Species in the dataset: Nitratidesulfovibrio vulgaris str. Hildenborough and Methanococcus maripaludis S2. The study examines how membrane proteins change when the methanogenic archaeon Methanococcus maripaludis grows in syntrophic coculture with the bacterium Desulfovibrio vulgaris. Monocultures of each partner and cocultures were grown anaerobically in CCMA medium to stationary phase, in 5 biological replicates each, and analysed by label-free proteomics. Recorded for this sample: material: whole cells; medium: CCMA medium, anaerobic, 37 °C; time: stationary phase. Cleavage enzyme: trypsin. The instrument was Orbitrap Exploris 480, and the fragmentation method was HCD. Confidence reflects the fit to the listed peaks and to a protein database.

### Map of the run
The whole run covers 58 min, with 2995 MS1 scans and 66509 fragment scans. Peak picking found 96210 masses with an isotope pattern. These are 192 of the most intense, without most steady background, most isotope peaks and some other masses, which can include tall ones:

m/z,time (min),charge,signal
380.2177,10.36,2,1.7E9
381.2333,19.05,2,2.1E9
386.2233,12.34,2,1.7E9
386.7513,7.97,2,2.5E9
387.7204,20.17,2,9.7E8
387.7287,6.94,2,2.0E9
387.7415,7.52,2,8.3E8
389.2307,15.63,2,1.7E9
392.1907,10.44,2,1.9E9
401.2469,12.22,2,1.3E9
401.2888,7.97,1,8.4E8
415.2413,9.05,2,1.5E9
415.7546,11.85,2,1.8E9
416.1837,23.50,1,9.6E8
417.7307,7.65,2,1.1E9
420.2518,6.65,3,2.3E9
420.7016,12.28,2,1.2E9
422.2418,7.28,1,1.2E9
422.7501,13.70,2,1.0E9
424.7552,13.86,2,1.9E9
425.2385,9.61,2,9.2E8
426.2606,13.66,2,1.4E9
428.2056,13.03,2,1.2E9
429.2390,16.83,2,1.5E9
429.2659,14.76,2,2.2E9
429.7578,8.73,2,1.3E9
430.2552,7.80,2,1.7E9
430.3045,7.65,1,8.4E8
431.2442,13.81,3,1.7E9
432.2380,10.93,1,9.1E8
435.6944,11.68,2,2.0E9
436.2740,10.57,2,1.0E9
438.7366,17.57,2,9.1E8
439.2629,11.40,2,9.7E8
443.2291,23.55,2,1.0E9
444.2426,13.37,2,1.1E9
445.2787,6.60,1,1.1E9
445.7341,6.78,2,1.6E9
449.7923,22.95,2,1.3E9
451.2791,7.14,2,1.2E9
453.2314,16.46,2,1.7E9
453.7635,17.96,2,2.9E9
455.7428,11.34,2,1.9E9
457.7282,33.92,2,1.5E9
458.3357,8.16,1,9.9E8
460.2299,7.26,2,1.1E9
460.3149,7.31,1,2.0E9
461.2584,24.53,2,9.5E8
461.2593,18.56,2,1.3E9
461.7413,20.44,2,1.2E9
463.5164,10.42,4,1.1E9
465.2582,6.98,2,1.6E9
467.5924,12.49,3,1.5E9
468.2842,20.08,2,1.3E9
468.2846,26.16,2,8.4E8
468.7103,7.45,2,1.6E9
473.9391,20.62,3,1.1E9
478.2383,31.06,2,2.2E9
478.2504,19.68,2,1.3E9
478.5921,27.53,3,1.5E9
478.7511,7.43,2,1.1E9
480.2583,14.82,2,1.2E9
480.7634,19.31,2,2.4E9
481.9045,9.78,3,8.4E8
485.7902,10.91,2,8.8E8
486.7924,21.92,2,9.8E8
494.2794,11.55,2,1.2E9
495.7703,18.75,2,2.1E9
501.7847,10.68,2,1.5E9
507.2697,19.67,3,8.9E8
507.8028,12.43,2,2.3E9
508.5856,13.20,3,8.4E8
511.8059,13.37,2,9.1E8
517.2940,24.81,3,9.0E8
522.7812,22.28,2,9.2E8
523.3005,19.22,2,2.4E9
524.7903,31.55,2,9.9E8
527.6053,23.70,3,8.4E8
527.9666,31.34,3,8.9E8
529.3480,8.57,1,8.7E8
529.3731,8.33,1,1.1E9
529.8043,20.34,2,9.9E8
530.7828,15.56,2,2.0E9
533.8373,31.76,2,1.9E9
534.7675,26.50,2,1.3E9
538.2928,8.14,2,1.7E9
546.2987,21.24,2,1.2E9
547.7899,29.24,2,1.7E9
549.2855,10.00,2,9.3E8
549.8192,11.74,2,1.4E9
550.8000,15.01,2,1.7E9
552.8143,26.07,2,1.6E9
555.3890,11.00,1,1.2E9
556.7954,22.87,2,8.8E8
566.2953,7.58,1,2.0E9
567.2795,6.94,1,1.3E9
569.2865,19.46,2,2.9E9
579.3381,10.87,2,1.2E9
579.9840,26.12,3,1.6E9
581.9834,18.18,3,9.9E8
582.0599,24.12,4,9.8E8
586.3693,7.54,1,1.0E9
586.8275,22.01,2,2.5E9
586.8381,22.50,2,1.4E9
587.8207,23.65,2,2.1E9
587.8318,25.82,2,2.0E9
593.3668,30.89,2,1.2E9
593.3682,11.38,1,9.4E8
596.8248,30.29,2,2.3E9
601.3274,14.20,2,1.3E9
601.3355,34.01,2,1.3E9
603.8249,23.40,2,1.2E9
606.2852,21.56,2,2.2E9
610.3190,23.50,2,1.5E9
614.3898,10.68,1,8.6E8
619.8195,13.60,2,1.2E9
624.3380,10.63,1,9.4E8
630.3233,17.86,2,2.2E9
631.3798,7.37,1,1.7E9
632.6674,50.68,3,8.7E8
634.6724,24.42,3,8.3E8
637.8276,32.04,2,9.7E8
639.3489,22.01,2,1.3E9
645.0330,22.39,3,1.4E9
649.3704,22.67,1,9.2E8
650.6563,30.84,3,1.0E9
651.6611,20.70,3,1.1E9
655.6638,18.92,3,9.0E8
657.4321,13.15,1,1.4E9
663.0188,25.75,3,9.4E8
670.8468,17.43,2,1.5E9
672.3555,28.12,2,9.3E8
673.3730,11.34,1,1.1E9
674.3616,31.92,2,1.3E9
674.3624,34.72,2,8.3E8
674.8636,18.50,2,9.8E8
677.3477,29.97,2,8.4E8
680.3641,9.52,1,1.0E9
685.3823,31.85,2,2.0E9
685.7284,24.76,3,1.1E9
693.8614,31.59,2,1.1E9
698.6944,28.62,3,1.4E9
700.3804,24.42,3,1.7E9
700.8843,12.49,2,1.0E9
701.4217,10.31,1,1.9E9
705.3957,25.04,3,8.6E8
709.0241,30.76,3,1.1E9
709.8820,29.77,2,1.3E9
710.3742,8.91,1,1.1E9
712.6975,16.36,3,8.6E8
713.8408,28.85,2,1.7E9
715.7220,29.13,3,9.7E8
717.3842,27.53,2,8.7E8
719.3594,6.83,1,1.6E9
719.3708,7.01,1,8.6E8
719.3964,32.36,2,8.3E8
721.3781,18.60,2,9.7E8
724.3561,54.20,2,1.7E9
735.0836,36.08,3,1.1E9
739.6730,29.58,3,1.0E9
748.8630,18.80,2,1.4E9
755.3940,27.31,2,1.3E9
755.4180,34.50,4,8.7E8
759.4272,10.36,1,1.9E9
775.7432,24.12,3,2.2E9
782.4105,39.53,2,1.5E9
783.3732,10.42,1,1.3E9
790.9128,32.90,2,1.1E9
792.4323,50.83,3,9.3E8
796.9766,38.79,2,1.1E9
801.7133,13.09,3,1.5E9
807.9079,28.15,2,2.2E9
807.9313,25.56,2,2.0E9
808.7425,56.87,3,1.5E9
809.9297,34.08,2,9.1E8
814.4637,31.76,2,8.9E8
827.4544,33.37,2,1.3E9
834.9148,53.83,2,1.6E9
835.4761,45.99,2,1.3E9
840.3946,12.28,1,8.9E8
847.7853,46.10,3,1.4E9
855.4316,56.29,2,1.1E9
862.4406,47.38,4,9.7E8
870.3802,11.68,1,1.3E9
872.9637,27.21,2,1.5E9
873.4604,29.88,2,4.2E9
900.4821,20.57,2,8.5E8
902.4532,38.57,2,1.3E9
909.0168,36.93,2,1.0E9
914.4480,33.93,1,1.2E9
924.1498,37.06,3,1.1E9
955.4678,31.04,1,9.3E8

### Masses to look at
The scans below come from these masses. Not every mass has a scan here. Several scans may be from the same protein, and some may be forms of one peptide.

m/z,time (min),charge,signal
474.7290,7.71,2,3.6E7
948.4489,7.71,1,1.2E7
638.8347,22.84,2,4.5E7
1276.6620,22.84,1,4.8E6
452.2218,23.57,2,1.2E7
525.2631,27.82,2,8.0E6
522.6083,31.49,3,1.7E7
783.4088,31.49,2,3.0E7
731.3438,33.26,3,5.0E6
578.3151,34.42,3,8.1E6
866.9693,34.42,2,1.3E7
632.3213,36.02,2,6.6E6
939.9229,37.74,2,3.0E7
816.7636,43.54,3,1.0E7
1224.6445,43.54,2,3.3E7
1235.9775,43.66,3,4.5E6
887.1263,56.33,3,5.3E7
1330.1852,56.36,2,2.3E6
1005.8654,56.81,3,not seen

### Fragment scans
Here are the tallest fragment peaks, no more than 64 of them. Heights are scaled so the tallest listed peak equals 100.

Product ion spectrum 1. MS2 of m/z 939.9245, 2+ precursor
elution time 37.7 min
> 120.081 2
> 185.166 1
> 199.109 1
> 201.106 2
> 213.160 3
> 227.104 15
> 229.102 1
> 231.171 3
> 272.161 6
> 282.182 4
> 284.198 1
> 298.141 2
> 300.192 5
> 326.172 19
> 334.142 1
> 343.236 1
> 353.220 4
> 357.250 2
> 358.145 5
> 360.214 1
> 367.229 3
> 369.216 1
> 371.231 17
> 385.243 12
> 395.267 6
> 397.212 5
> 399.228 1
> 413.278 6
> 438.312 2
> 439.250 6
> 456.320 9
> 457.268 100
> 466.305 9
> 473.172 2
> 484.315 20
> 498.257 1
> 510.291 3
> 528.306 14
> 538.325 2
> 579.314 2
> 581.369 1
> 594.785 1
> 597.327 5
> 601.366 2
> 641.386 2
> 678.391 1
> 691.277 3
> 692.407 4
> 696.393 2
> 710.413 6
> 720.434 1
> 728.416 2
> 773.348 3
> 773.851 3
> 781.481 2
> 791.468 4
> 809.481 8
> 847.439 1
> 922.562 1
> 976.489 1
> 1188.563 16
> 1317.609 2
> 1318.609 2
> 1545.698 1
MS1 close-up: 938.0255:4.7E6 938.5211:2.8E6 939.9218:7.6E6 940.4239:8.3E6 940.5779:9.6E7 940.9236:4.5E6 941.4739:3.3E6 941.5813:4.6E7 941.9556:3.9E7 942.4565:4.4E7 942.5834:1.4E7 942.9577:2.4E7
First choice: FADPMEPDEMDALIER (90%)
What each peak is: 601.366: y5 | 847.439: y7 | 976.489: y8 | 1188.563: y10 | 594.785: y10^2 | 1317.609: y11 | 1545.698: y13 | 773.348: y13^2 | 334.142: b3 | 691.277: b6 | 201.106: b2-H2O | 120.081: Imm-F | 773.851: y13^2 iso1 | 1318.609: y11 iso1

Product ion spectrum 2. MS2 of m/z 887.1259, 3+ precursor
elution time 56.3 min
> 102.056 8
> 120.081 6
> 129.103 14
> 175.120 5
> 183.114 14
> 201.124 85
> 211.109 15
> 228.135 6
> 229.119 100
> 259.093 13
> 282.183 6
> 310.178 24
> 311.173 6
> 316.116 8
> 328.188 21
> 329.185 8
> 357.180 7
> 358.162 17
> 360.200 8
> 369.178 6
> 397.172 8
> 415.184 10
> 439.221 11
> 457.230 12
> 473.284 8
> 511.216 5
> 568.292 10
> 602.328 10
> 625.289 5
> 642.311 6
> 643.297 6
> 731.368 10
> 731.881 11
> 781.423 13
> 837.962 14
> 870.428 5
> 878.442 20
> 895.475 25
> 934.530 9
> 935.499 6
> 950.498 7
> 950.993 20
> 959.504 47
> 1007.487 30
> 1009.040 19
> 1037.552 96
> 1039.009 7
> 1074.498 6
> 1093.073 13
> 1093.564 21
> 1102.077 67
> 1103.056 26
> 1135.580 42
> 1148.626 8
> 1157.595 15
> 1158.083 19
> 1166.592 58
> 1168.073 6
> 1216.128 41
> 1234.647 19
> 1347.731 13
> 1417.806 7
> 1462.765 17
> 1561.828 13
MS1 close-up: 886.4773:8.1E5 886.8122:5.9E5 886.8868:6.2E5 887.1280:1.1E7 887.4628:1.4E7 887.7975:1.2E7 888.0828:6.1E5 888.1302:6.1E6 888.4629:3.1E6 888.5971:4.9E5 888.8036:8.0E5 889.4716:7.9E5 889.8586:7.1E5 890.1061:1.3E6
First choice: EVVEEGVQDIVDLVKEFEEINAR (99%)
What each peak is: 175.120: y1 | 360.200: y3 | 473.284: y4 | 602.328: y5 | 731.368: y6 | 878.442: y7 | 1007.487: y8 | 1135.580: y9 | 568.292: y9^2 | 1234.647: y10 | 1347.731: y11 | 1462.765: y12 | 731.881: y12^2 | 1561.828: y13 | 781.423: y13^2 | 837.962: y14^2 | 895.475: y15^2 | 959.504: y16^2 | 1009.040: y17^2 | 1037.552: y18^2 | 1102.077: y19^2 | 1166.592: y20^2 | 1216.128: y21^2 | 229.119: b2 | 328.188: b3 | 457.230: b4 | 643.297: b6 | 870.428: b8 | 357.180: y6-H2O^2 | 950.498: y16-H2O^2 | 950.993: y16-NH3^2 | 1093.073: y19-H2O^2 | 1093.564: y19-NH3^2 | 1157.595: y20-H2O^2 | 1158.083: y20-NH3^2 | 211.109: b2-H2O | 310.178: b3-H2O | 439.221: b4-H2O | 625.289: b6-H2O | 102.056: a1 | 201.124: a2 | 228.135: int. VQ | 259.093: int. EE | 316.116: int. EEG | 358.162: int. VEE | 415.184: int. VEEG | 120.081: Imm-F

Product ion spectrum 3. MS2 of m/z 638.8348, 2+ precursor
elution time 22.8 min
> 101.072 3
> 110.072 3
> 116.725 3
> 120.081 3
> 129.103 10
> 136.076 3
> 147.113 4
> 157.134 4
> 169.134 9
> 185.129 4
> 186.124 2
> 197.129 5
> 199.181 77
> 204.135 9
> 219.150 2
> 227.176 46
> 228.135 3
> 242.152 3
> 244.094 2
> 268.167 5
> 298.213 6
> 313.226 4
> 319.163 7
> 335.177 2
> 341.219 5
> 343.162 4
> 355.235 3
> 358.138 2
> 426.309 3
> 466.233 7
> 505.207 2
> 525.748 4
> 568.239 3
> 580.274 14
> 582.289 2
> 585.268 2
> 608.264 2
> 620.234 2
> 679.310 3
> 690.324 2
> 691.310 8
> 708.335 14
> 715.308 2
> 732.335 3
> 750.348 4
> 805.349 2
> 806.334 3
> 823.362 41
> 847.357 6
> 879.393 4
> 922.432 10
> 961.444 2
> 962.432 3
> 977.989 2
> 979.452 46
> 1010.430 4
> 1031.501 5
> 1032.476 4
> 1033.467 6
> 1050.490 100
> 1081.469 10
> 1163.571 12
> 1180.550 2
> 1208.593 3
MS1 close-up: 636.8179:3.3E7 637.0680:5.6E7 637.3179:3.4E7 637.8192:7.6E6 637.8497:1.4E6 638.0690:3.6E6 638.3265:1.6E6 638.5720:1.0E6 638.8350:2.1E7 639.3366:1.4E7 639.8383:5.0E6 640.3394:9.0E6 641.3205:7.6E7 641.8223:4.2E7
First choice: ILAGVDQNFDGK (99%)
What each peak is: 147.113: y1 | 204.135: y2 | 319.163: y3 | 466.233: y4 | 580.274: y5 | 708.335: y6 | 823.362: y7 | 922.432: y8 | 979.452: y9 | 1050.490: y10 | 525.748: y10^2 | 1163.571: y11 | 582.289: y11^2 | 227.176: b2 | 298.213: b3 | 355.235: b4 | 129.103: y1-H2O | 186.124: y2-H2O | 690.324: y6-H2O | 691.310: y6-NH3 | 805.349: y7-H2O | 806.334: y7-NH3 | 961.444: y9-H2O | 962.432: y9-NH3 | 1032.476: y10-H2O | 1033.467: y10-NH3 | 199.181: a2 | 157.134: int. LA-CO | 185.129: int. LA | 228.135: int. AGV | 242.152: int. LAG | 244.094: int. DQ | 341.219: int. LAGV | 343.162: int. VDQ | 358.138: int. DQN | 505.207: int. DQNF | 101.072: Imm-Q | 120.081: Imm-F

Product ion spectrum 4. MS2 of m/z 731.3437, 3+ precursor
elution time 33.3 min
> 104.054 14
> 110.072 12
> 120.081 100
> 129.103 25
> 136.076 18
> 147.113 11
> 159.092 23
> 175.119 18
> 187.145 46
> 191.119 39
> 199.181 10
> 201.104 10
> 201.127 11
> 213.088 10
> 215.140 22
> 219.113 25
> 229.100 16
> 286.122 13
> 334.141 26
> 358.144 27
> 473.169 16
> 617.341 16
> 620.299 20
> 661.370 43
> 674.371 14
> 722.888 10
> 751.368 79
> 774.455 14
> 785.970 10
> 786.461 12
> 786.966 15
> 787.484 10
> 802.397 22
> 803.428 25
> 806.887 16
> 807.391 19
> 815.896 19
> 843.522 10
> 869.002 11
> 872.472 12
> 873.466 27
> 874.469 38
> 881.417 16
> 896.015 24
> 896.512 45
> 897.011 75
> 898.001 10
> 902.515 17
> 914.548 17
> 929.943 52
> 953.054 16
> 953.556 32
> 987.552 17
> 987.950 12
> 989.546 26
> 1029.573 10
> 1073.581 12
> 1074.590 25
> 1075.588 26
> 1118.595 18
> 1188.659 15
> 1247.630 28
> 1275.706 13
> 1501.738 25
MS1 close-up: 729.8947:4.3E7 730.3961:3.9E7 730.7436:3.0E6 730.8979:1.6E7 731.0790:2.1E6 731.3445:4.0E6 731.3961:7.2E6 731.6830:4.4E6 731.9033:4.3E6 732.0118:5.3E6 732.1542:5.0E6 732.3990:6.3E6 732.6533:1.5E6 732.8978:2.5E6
Compared with scan 1, this peptide measures about 313.17 Da heavier. The peaks in common include that scan's b3. Moved by the same mass, divided by the ion's charge: scan 1's y5 to 914.548 (y8 here), y10 to 1501.738 (y13 here), y10^2 to 751.368 (y13^2 here), y13^2 to 929.943 (y16^2 here).
First choice: FADPMEPDEMDALIERQGK (99%)
What each peak is: 147.113: y1 | 617.341: y5 | 914.548: y8 | 1029.573: y9 | 1501.738: y13 | 751.368: y13^2 | 815.896: y14^2 | 881.417: y15^2 | 929.943: y16^2 | 620.299: y16^3 | 219.113: b2 | 334.141: b3 | 129.103: y1-H2O | 806.887: y14-H2O^2 | 201.104: b2-H2O | 191.119: a2 | 358.144: int. PME | 473.169: int. DPME | 104.054: Imm-M | 120.081: Imm-F | 807.391: y14-H2O^2 iso1
Probably co-isolated: TIEESGALPFEIR (2+, m/z 731.39): 175.119: y1 | 215.140: b2 | 661.370: y5 | 774.455: y6 | 902.515: y8 | 989.546: y9 | 1118.595: y10 | 1247.630: y11

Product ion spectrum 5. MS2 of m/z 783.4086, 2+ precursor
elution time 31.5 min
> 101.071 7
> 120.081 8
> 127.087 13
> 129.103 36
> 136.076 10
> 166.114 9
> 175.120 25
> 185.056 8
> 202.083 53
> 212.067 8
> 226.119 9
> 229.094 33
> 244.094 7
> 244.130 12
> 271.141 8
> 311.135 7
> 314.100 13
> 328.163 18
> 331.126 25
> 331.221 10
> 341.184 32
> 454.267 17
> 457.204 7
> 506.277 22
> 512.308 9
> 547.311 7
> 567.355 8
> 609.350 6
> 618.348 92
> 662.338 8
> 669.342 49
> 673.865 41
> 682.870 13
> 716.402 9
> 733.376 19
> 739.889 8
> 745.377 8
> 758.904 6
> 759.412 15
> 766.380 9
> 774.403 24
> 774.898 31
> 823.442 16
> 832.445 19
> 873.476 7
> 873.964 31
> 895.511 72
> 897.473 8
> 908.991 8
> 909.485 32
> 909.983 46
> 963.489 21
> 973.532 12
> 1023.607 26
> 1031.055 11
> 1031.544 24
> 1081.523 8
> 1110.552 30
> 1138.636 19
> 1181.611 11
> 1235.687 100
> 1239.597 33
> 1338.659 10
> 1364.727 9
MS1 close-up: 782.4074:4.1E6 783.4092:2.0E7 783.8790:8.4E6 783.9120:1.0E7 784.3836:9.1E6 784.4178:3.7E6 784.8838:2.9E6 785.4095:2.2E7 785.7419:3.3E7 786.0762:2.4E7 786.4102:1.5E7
First choice: SNEPDKIIYSMIR (99%)
What each peak is: 175.120: y1 | 506.277: y4 | 669.342: y5 | 895.511: y7 | 1023.607: y8 | 512.308: y8^2 | 1138.636: y9 | 1235.687: y10 | 618.348: y10^2 | 1364.727: y11 | 682.870: y11^2 | 739.889: y12^2 | 202.083: b2 | 331.126: b3 | 897.473: b8 | 673.865: y11-H2O^2 | 185.056: b2-NH3 | 314.100: b3-NH3 | 766.380: b7-H2O | 774.403: precursor-H2O^2 | 774.898: precursor-NH3^2 | 244.094: int. NE | 244.130: int. DK | 341.184: int. PDK | 454.267: int. PDKI | 567.355: int. PDKII | 136.076: Imm-Y
Probably co-isolated: NNVEFMVADEASLK (2+, m/z 783.88): 229.094: b2 | 328.163: b3 | 457.204: b4 | 547.311: y5 | 662.338: y6 | 733.376: y7 | 832.445: y8 | 963.489: y9 | 1110.552: y10 | 1239.597: y11 | 1338.659: y12

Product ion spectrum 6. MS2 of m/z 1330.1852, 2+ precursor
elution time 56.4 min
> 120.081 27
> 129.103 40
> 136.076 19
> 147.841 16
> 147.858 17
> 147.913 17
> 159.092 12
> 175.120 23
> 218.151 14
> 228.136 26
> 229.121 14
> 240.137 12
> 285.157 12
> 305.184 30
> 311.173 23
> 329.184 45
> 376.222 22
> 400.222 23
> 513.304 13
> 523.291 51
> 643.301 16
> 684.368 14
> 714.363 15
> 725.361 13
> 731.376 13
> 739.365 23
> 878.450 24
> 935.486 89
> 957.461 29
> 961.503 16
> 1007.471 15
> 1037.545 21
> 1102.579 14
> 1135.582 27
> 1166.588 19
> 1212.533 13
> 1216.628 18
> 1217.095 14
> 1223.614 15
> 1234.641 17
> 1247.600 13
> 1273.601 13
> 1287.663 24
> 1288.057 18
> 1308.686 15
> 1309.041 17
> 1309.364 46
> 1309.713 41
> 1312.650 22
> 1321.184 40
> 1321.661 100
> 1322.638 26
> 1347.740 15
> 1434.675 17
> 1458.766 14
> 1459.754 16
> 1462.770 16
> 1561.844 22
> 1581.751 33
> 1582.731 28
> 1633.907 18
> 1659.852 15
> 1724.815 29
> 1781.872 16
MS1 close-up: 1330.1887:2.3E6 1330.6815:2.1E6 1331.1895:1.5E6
Same neutral mass as scan 2, in a different charge state and at about the same time. Recurring here: that scan's y8, y9, y10, y11, y12, y13, y18^2 and y20^2.
First choice: EVVEEGVQDIVDLVKEFEEINAR (98%)
What each peak is: 175.120: y1 | 731.376: y6 | 878.450: y7 | 1007.471: y8 | 1135.582: y9 | 1234.641: y10 | 1347.740: y11 | 1462.770: y12 | 1561.844: y13 | 1037.545: y18^2 | 1166.588: y20^2 | 229.121: b2 | 643.301: b6 | 1312.650: b12 | 714.363: y6-NH3 | 1216.628: y10-H2O | 1321.184: precursor-H2O^2 | 1321.661: precursor-NH3^2 | 285.157: int. GVQ | 120.081: Imm-F

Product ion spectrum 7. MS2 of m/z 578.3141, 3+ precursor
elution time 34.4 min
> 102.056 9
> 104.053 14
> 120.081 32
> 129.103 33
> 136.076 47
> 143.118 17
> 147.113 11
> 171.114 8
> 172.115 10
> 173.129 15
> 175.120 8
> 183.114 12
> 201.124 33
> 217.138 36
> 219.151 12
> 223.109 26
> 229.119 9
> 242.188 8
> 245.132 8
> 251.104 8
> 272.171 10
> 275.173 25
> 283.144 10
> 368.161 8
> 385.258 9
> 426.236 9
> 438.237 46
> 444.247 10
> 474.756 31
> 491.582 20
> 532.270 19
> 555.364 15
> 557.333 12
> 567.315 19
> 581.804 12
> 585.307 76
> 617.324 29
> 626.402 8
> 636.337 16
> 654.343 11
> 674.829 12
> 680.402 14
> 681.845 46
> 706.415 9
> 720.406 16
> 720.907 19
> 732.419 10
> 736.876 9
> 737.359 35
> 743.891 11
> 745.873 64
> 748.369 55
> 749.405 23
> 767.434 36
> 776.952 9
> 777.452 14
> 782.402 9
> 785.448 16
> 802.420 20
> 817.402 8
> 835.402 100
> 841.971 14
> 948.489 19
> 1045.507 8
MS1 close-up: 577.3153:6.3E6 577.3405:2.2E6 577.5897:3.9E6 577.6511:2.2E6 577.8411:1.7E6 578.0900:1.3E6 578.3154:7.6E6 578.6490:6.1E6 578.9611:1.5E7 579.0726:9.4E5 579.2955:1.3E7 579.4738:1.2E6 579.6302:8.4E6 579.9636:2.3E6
First choice: EVLKDISLSYFYGAK (99%)
What each peak is: 147.113: y1 | 275.173: y3 | 438.237: y4 | 585.307: y5 | 748.369: y6 | 835.402: y7 | 948.489: y8 | 229.119: b2 | 785.448: b7 | 129.103: y1-H2O | 567.315: b5-H2O | 680.402: b6-H2O | 767.434: b7-H2O | 102.056: a1 | 201.124: a2 | 223.109: int. SY-CO | 242.188: int. LK | 251.104: int. SY | 368.161: int. FYG | 444.247: int. KDIS | 120.081: Imm-F | 136.076: Imm-Y

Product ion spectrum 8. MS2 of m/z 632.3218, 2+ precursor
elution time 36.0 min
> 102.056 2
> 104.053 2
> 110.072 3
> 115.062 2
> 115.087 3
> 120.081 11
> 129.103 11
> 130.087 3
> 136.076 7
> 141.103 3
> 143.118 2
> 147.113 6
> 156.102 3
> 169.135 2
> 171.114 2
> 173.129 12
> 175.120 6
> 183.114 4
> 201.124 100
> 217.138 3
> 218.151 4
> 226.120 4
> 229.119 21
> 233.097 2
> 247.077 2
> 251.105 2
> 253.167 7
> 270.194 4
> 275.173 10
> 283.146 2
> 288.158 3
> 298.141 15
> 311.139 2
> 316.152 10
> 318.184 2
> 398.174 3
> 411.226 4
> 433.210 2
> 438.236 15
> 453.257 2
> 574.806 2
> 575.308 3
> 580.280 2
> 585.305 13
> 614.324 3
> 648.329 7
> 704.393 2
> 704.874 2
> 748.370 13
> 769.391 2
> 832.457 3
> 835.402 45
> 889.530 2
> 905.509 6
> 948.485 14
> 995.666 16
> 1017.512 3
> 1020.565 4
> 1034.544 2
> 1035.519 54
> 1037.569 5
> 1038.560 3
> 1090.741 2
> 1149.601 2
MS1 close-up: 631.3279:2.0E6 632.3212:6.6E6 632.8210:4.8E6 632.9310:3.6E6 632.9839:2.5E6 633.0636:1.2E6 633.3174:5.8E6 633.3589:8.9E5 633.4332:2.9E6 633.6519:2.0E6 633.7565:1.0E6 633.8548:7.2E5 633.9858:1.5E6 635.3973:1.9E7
Compared with scan 7, the neutral mass is about 469.29 Da lighter. Recurring here: scan 7's y1, y3, y4, y5, y6, y7 and y8. Shifted by that mass: that scan's b7 to 316.152 (b3 here).
First choice: DISLSYFYGAK (99%)
What each peak is: 147.113: y1 | 218.151: y2 | 275.173: y3 | 438.236: y4 | 585.305: y5 | 748.370: y6 | 835.402: y7 | 948.485: y8 | 1035.519: y9 | 574.806: y10^2 | 229.119: b2 | 316.152: b3 | 129.103: y1-H2O | 130.087: y1-NH3 | 1017.512: y9-H2O | 298.141: b3-H2O | 411.226: b4-H2O | 201.124: a2 | 288.158: a3 | 251.105: int. SY | 283.146: int. YF-CO | 311.139: int. YF | 398.174: int. SYF | 120.081: Imm-F | 136.076: Imm-Y | 575.308: y10^2 iso1

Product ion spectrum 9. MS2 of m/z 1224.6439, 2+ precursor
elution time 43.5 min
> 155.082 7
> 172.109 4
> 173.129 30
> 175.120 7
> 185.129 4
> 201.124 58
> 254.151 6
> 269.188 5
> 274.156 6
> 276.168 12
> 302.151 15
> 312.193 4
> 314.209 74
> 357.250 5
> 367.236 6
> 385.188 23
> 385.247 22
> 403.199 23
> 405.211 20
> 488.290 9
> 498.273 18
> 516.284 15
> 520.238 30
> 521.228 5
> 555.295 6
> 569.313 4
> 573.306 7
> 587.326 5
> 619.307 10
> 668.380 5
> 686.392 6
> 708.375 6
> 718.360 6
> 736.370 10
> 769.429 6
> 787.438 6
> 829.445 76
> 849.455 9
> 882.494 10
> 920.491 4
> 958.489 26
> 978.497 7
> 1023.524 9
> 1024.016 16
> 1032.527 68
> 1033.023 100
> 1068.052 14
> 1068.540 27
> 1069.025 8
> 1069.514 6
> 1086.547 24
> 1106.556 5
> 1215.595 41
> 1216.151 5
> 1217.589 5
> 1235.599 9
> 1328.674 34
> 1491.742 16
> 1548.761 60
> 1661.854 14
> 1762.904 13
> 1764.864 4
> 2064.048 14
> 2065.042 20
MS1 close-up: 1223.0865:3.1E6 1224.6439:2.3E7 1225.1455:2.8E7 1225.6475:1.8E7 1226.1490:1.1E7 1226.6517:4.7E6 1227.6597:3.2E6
First choice: TVLAPGFTIGYLEQEPLVDETR (99%)
What each peak is: 175.120: y1 | 276.168: y2 | 405.211: y3 | 520.238: y4 | 619.307: y5 | 829.445: y7 | 958.489: y8 | 1086.547: y9 | 1215.595: y10 | 1328.674: y11 | 1491.742: y12 | 1548.761: y13 | 1661.854: y14 | 1762.904: y15 | 2064.048: y18 | 1032.527: y18^2 | 201.124: b2 | 314.209: b3 | 385.247: b4 | 686.392: b7 | 787.438: b8 | 1068.540: y9-H2O | 1069.514: y9-NH3 | 1023.524: y18-H2O^2 | 1024.016: y18-NH3^2 | 367.236: b4-H2O | 668.380: b7-H2O | 769.429: b8-H2O | 173.129: a2 | 357.250: a4 | 155.082: int. PG | 185.129: int. LA | 302.151: int. PGF | 403.199: int. PGFT | 516.284: int. PGFTI | 573.306: int. PGFTIG | 1033.023: y18^2 iso1 | 2065.042: y18 iso1

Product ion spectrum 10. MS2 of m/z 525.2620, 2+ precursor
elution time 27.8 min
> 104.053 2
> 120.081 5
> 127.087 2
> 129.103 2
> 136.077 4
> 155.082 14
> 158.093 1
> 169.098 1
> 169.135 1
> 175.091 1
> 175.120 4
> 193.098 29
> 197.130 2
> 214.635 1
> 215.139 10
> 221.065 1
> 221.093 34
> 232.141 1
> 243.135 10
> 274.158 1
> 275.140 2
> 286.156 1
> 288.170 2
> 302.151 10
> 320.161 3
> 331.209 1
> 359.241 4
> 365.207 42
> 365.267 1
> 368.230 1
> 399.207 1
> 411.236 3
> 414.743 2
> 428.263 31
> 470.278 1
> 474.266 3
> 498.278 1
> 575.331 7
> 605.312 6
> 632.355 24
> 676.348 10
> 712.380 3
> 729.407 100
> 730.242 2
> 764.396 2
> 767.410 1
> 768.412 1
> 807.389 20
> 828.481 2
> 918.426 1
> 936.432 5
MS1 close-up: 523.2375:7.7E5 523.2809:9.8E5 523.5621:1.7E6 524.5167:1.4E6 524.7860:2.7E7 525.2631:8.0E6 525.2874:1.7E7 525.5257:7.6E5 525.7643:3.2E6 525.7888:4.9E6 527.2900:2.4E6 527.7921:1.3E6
First choice: LEMAMDALR (99%)
What each peak is: 175.120: y1 | 359.241: y3 | 474.266: y4 | 605.312: y5 | 676.348: y6 | 807.389: y7 | 936.432: y8 | 243.135: b2 | 158.093: y1-NH3 | 918.426: y8-H2O | 215.139: a2 | 104.053: Imm-M
Probably co-isolated: GYVPGFPVGR (2+, m/z 524.78): 221.093: b2 | 232.141: y2 | 320.161: b3 | 331.209: y3 | 428.263: y4 | 575.331: y5 | 632.355: y6 | 729.407: y7 | 828.481: y8

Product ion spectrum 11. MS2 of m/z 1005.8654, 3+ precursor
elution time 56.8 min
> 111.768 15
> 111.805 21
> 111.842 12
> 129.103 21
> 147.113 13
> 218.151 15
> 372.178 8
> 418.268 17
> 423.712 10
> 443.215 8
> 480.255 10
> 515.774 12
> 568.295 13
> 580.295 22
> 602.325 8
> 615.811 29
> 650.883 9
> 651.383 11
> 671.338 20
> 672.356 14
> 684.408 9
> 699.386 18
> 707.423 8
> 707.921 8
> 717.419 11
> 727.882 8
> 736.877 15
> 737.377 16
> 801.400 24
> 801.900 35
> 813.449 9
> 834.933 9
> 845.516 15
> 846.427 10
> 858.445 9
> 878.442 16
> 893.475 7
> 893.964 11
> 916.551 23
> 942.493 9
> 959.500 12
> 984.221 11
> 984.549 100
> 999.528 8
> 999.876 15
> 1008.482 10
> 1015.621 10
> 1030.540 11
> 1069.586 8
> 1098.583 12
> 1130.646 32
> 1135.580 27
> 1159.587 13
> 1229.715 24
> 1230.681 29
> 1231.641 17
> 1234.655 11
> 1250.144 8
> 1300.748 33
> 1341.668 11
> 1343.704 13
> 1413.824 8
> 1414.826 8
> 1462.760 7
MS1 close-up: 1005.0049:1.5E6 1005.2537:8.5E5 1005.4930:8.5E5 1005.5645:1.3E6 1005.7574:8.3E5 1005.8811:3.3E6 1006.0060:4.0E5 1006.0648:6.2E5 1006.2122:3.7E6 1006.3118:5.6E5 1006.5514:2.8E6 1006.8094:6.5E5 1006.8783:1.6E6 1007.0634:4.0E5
Compared with scan 2, this peptide measures about 356.22 Da heavier. Recurring here: that scan's y5, y7, y9, y9^2, y10, y12 and y16^2. Moved by the same mass: that scan's b3 to 684.408 (b6 here), b4 to 813.449 (b7 here), b6 to 999.528 (b9 here).
First choice: TVREVVEEGVQDIVDLVKEFEEINAR (99%)
What each peak is: 602.325: y5 | 878.442: y7 | 1135.580: y9 | 568.295: y9^2 | 1234.655: y10 | 1462.760: y12 | 959.500: y16^2 | 684.408: b6 | 813.449: b7 | 942.493: b8 | 999.528: b9 | 1098.583: b10 | 1341.668: b12 | 671.338: b12^2 | 727.882: b13^2 | 834.933: b15^2 | 1069.586: b19^2
Probably co-isolated: VSRDAAVM(+15.99)LAEALEEIAVDVAKEAVSLAK (3+, m/z 1005.55): 147.113: y1 | 218.151: y2 | 418.268: y4 | 699.386: b7 | 717.419: y7 | 845.516: y8 | 916.551: y9 | 1015.621: y10 | 1030.540: b10 | 1130.646: y11 | 1159.587: b11 | 1229.715: y12 | 1300.748: y13 | 1343.704: b13

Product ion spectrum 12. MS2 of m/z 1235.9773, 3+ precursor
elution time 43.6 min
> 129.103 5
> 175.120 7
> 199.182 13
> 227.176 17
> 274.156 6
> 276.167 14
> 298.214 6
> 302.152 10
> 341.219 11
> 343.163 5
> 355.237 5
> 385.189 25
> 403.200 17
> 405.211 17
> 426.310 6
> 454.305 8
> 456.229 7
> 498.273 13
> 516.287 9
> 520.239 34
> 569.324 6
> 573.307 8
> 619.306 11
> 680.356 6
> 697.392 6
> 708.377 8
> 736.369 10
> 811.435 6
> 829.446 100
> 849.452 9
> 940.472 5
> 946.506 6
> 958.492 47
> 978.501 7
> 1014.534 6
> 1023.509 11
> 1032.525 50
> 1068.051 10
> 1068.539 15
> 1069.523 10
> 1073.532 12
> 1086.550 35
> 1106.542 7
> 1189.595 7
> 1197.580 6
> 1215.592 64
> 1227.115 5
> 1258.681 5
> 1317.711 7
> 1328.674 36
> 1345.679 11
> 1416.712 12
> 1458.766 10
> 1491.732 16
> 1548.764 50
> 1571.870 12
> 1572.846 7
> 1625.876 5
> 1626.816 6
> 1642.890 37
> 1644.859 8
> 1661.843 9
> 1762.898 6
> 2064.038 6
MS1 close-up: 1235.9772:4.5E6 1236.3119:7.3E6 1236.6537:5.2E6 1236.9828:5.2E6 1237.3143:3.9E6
Relative to scan 9, the neutral mass is about 1257.64 Da heavier. Shared peaks include scan 9's y10, y11, y12, y13, y14, y15, y18 and y18^2. Moved by the same mass: scan 9's b2 to 1458.766 (b14 here), b4 to 1642.890 (b16 here).
First choice: ILAGVDQNFDGKTVLAPGFTIGYLEQEPLVDETR (99%)
What each peak is: 175.120: y1 | 276.167: y2 | 405.211: y3 | 520.239: y4 | 619.306: y5 | 829.446: y7 | 1086.550: y9 | 1215.592: y10 | 1328.674: y11 | 1491.732: y12 | 1548.764: y13 | 1661.843: y14 | 1762.898: y15 | 2064.038: y18 | 1032.525: y18^2 | 1068.051: y19^2 | 1626.816: y29^2 | 227.176: b2 | 298.214: b3 | 355.237: b4 | 454.305: b5 | 697.392: b7 | 811.435: b8 | 1073.532: b10 | 680.356: b13^2 | 1458.766: b14 | 1642.890: b16 | 940.472: y8-H2O | 1068.539: y9-H2O | 1069.523: y9-NH3 | 1197.580: y10-H2O | 1023.509: y18-H2O^2 | 1625.876: b16-NH3 | 1014.534: b20-NH3^2 | 199.182: a2 | 426.310: a5 | 302.152: int. PGF | 341.219: int. LAGV | 343.163: int. VDQ | 403.200: int. PGFT | 516.287: int. PGFTI | 573.307: int. PGFTIG

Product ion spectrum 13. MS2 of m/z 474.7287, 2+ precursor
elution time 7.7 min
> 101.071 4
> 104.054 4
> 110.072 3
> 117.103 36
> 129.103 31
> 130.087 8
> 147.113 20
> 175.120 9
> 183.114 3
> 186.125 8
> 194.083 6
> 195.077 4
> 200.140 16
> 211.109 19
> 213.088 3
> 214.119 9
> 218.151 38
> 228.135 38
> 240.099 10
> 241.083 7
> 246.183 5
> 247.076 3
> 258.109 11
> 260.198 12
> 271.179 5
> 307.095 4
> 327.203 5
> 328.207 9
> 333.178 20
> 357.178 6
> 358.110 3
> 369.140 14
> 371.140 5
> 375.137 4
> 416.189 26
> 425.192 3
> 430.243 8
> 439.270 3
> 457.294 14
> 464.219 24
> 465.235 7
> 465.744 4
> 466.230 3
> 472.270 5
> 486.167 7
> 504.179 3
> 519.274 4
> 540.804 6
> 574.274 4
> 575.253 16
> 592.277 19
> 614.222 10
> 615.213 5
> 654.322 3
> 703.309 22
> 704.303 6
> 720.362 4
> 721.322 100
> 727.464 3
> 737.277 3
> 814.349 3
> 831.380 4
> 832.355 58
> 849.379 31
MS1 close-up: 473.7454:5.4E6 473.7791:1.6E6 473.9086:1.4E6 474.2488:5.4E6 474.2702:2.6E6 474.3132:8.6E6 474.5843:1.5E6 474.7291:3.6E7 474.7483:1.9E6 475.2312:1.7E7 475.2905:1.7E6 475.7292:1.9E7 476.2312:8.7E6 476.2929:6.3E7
First choice: VQEQMDAK (99%)
What each peak is: 147.113: y1 | 218.151: y2 | 333.178: y3 | 464.219: y4 | 592.277: y5 | 721.322: y6 | 849.379: y7 | 425.192: y7^2 | 228.135: b2 | 357.178: b3 | 129.103: y1-H2O | 130.087: y1-NH3 | 575.253: y5-NH3 | 703.309: y6-H2O | 832.355: y7-NH3 | 416.189: y7-H2O^2 | 211.109: b2-NH3 | 200.140: a2 | 240.099: int. QE-H2O | 247.076: int. MD | 258.109: int. QE | 375.137: int. QMD | 504.179: int. EQMD | 101.071: Imm-Q | 104.054: Imm-M

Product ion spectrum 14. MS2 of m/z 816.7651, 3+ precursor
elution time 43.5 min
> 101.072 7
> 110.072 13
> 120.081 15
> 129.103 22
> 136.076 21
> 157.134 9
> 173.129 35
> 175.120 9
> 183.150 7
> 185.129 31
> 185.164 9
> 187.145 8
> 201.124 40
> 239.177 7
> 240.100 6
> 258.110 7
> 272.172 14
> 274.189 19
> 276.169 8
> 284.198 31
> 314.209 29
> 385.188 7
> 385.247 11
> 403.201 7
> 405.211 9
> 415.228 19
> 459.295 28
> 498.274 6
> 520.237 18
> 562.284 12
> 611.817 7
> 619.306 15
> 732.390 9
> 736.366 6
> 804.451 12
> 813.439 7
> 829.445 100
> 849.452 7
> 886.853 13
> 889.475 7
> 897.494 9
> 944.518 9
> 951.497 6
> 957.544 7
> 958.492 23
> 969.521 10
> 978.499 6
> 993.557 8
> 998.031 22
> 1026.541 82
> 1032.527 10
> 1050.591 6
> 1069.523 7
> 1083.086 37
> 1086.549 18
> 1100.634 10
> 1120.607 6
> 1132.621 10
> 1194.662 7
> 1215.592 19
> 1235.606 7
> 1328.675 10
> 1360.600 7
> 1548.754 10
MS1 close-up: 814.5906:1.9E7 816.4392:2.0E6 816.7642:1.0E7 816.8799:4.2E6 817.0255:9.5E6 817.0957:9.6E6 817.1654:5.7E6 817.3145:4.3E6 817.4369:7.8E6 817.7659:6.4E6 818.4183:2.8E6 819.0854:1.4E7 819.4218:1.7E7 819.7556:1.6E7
Same neutral mass as scan 9, in a different charge state and at about the same time. Shared peaks include that scan's y5, y7, y8, y9, y10, y11, y13 and y18^2.
First choice: TVLAPGFTIGYLEQEPLVDETR (99%)
What each peak is: 175.120: y1 | 276.169: y2 | 405.211: y3 | 520.237: y4 | 619.306: y5 | 732.390: y6 | 829.445: y7 | 415.228: y7^2 | 958.492: y8 | 1086.549: y9 | 1215.592: y10 | 1328.675: y11 | 1548.754: y13 | 1032.527: y18^2 | 201.124: b2 | 314.209: b3 | 385.247: b4 | 957.544: b10 | 1120.607: b11 | 1069.523: y9-NH3 | 173.129: a2 | 157.134: int. LA-CO | 185.129: int. LA | 240.100: int. EQ-H2O | 258.110: int. EQ | 284.198: int. VLA | 403.201: int. PGFT | 101.072: Imm-Q | 120.081: Imm-F | 136.076: Imm-Y

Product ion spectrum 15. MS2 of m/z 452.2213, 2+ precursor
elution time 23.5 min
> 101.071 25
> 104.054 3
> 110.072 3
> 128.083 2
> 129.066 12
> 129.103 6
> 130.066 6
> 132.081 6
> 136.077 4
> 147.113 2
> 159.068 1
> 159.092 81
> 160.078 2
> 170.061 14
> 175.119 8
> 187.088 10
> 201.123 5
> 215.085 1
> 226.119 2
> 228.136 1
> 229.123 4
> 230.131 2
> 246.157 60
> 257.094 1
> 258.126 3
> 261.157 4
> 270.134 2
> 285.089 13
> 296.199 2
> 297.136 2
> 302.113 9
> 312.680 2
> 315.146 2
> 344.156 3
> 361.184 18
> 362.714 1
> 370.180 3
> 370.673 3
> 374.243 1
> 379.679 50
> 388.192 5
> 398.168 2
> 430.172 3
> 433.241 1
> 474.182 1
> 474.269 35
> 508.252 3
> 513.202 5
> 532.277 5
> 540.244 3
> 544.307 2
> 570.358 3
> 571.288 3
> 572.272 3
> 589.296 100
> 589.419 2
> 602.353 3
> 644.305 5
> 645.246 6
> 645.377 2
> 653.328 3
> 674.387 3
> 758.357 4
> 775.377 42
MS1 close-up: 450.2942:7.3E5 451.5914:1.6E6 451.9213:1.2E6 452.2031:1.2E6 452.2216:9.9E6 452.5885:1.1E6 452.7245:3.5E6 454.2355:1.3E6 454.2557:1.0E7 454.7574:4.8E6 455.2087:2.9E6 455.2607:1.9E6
First choice: GAWDLDAR (99%)
What each peak is: 175.119: y1 | 246.157: y2 | 361.184: y3 | 474.269: y4 | 589.296: y5 | 775.377: y6 | 388.192: y6^2 | 129.066: b2 | 315.146: b3 | 430.172: b4 | 344.156: y3-NH3 | 229.123: y4-NH3^2 | 571.288: y5-H2O | 572.272: y5-NH3 | 758.357: y6-NH3 | 379.679: y6-NH3^2 | 297.136: b3-H2O | 101.071: a2 | 230.131: int. AW-CO | 258.126: int. AW | 302.113: int. WD | 159.092: Imm-W

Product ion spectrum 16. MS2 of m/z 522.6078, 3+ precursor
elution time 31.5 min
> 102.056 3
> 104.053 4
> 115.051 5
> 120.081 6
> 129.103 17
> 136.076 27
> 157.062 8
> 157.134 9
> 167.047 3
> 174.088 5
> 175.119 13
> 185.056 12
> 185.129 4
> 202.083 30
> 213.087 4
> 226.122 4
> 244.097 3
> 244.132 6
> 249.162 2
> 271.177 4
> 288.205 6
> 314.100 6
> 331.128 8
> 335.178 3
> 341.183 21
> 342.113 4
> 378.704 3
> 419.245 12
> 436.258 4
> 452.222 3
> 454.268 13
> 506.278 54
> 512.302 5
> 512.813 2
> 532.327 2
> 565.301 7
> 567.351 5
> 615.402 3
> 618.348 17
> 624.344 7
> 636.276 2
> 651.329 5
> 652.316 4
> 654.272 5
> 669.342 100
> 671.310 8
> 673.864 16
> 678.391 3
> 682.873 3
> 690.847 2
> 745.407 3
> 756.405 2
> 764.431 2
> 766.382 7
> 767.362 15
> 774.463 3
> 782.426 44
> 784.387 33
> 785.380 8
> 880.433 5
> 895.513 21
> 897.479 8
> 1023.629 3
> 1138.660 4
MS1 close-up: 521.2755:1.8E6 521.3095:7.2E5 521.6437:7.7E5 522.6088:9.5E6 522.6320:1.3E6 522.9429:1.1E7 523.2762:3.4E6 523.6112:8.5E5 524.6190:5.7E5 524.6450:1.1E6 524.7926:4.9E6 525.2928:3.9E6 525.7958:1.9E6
The same neutral mass as scan 5, at another charge and at about the same time. Shared peaks include scan 5's b8, y1, y4, y5, y7, y8^2, y10^2 and y11^2.
First choice: SNEPDKIIYSMIR (99%)
What each peak is: 175.119: y1 | 288.205: y2 | 419.245: y3 | 506.278: y4 | 669.342: y5 | 335.178: y5^2 | 782.426: y6 | 895.513: y7 | 512.302: y8^2 | 618.348: y10^2 | 682.873: y11^2 | 202.083: b2 | 331.128: b3 | 671.310: b6 | 784.387: b7 | 897.479: b8 | 271.177: y2-NH3 | 651.329: y5-H2O | 652.316: y5-NH3 | 673.864: y11-H2O^2 | 185.056: b2-NH3 | 314.100: b3-NH3 | 654.272: b6-NH3 | 766.382: b7-H2O | 767.362: b7-NH3 | 174.088: a2 | 213.087: int. PD | 244.132: int. DK | 341.183: int. PDK | 454.268: int. PDKI | 567.351: int. PDKII | 102.056: Imm-E | 104.053: Imm-M | 136.076: Imm-Y

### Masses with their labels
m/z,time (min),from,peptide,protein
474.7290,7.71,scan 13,VQEQMDAK,ettA
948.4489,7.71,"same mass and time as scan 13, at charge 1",VQEQMDAK,ettA
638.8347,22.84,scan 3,ILAGVDQNFDGK,ettA
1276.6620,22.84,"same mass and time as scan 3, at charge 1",ILAGVDQNFDGK,ettA
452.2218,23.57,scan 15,GAWDLDAR,ettA
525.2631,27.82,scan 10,LEMAMDALR,ettA
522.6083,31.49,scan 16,SNEPDKIIYSMIR,ettA
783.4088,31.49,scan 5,SNEPDKIIYSMIR,ettA
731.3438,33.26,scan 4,FADPMEPDEMDALIERQGK,ettA
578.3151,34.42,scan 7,EVLKDISLSYFYGAK,ettA
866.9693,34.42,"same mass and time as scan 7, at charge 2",EVLKDISLSYFYGAK,ettA
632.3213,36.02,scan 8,DISLSYFYGAK,ettA
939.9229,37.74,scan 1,FADPMEPDEMDALIER,ettA
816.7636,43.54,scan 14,TVLAPGFTIGYLEQEPLVDETR,ettA
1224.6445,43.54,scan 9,TVLAPGFTIGYLEQEPLVDETR,ettA
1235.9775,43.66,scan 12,ILAGVDQNFDGKTVLAPGFTIGYLEQEPLVDETR,ettA
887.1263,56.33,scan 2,EVVEEGVQDIVDLVKEFEEINAR,ettA
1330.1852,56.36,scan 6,EVVEEGVQDIVDLVKEFEEINAR,ettA
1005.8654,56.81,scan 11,TVREVVEEGVQDIVDLVKEFEEINAR,ettA

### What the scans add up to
- Scans 1, 2, 3, 4, 5, 6, 7, 8, 9, 10, 11, 12, 13, 14, 15 and 16: 13 peptides of Energy-dependent translational throttle protein EttA (ettA, Q728L7, Nitratidesulfovibrio vulgaris). These scans cover residues 2-14, 23-37 and 54-157 of its 560 residues.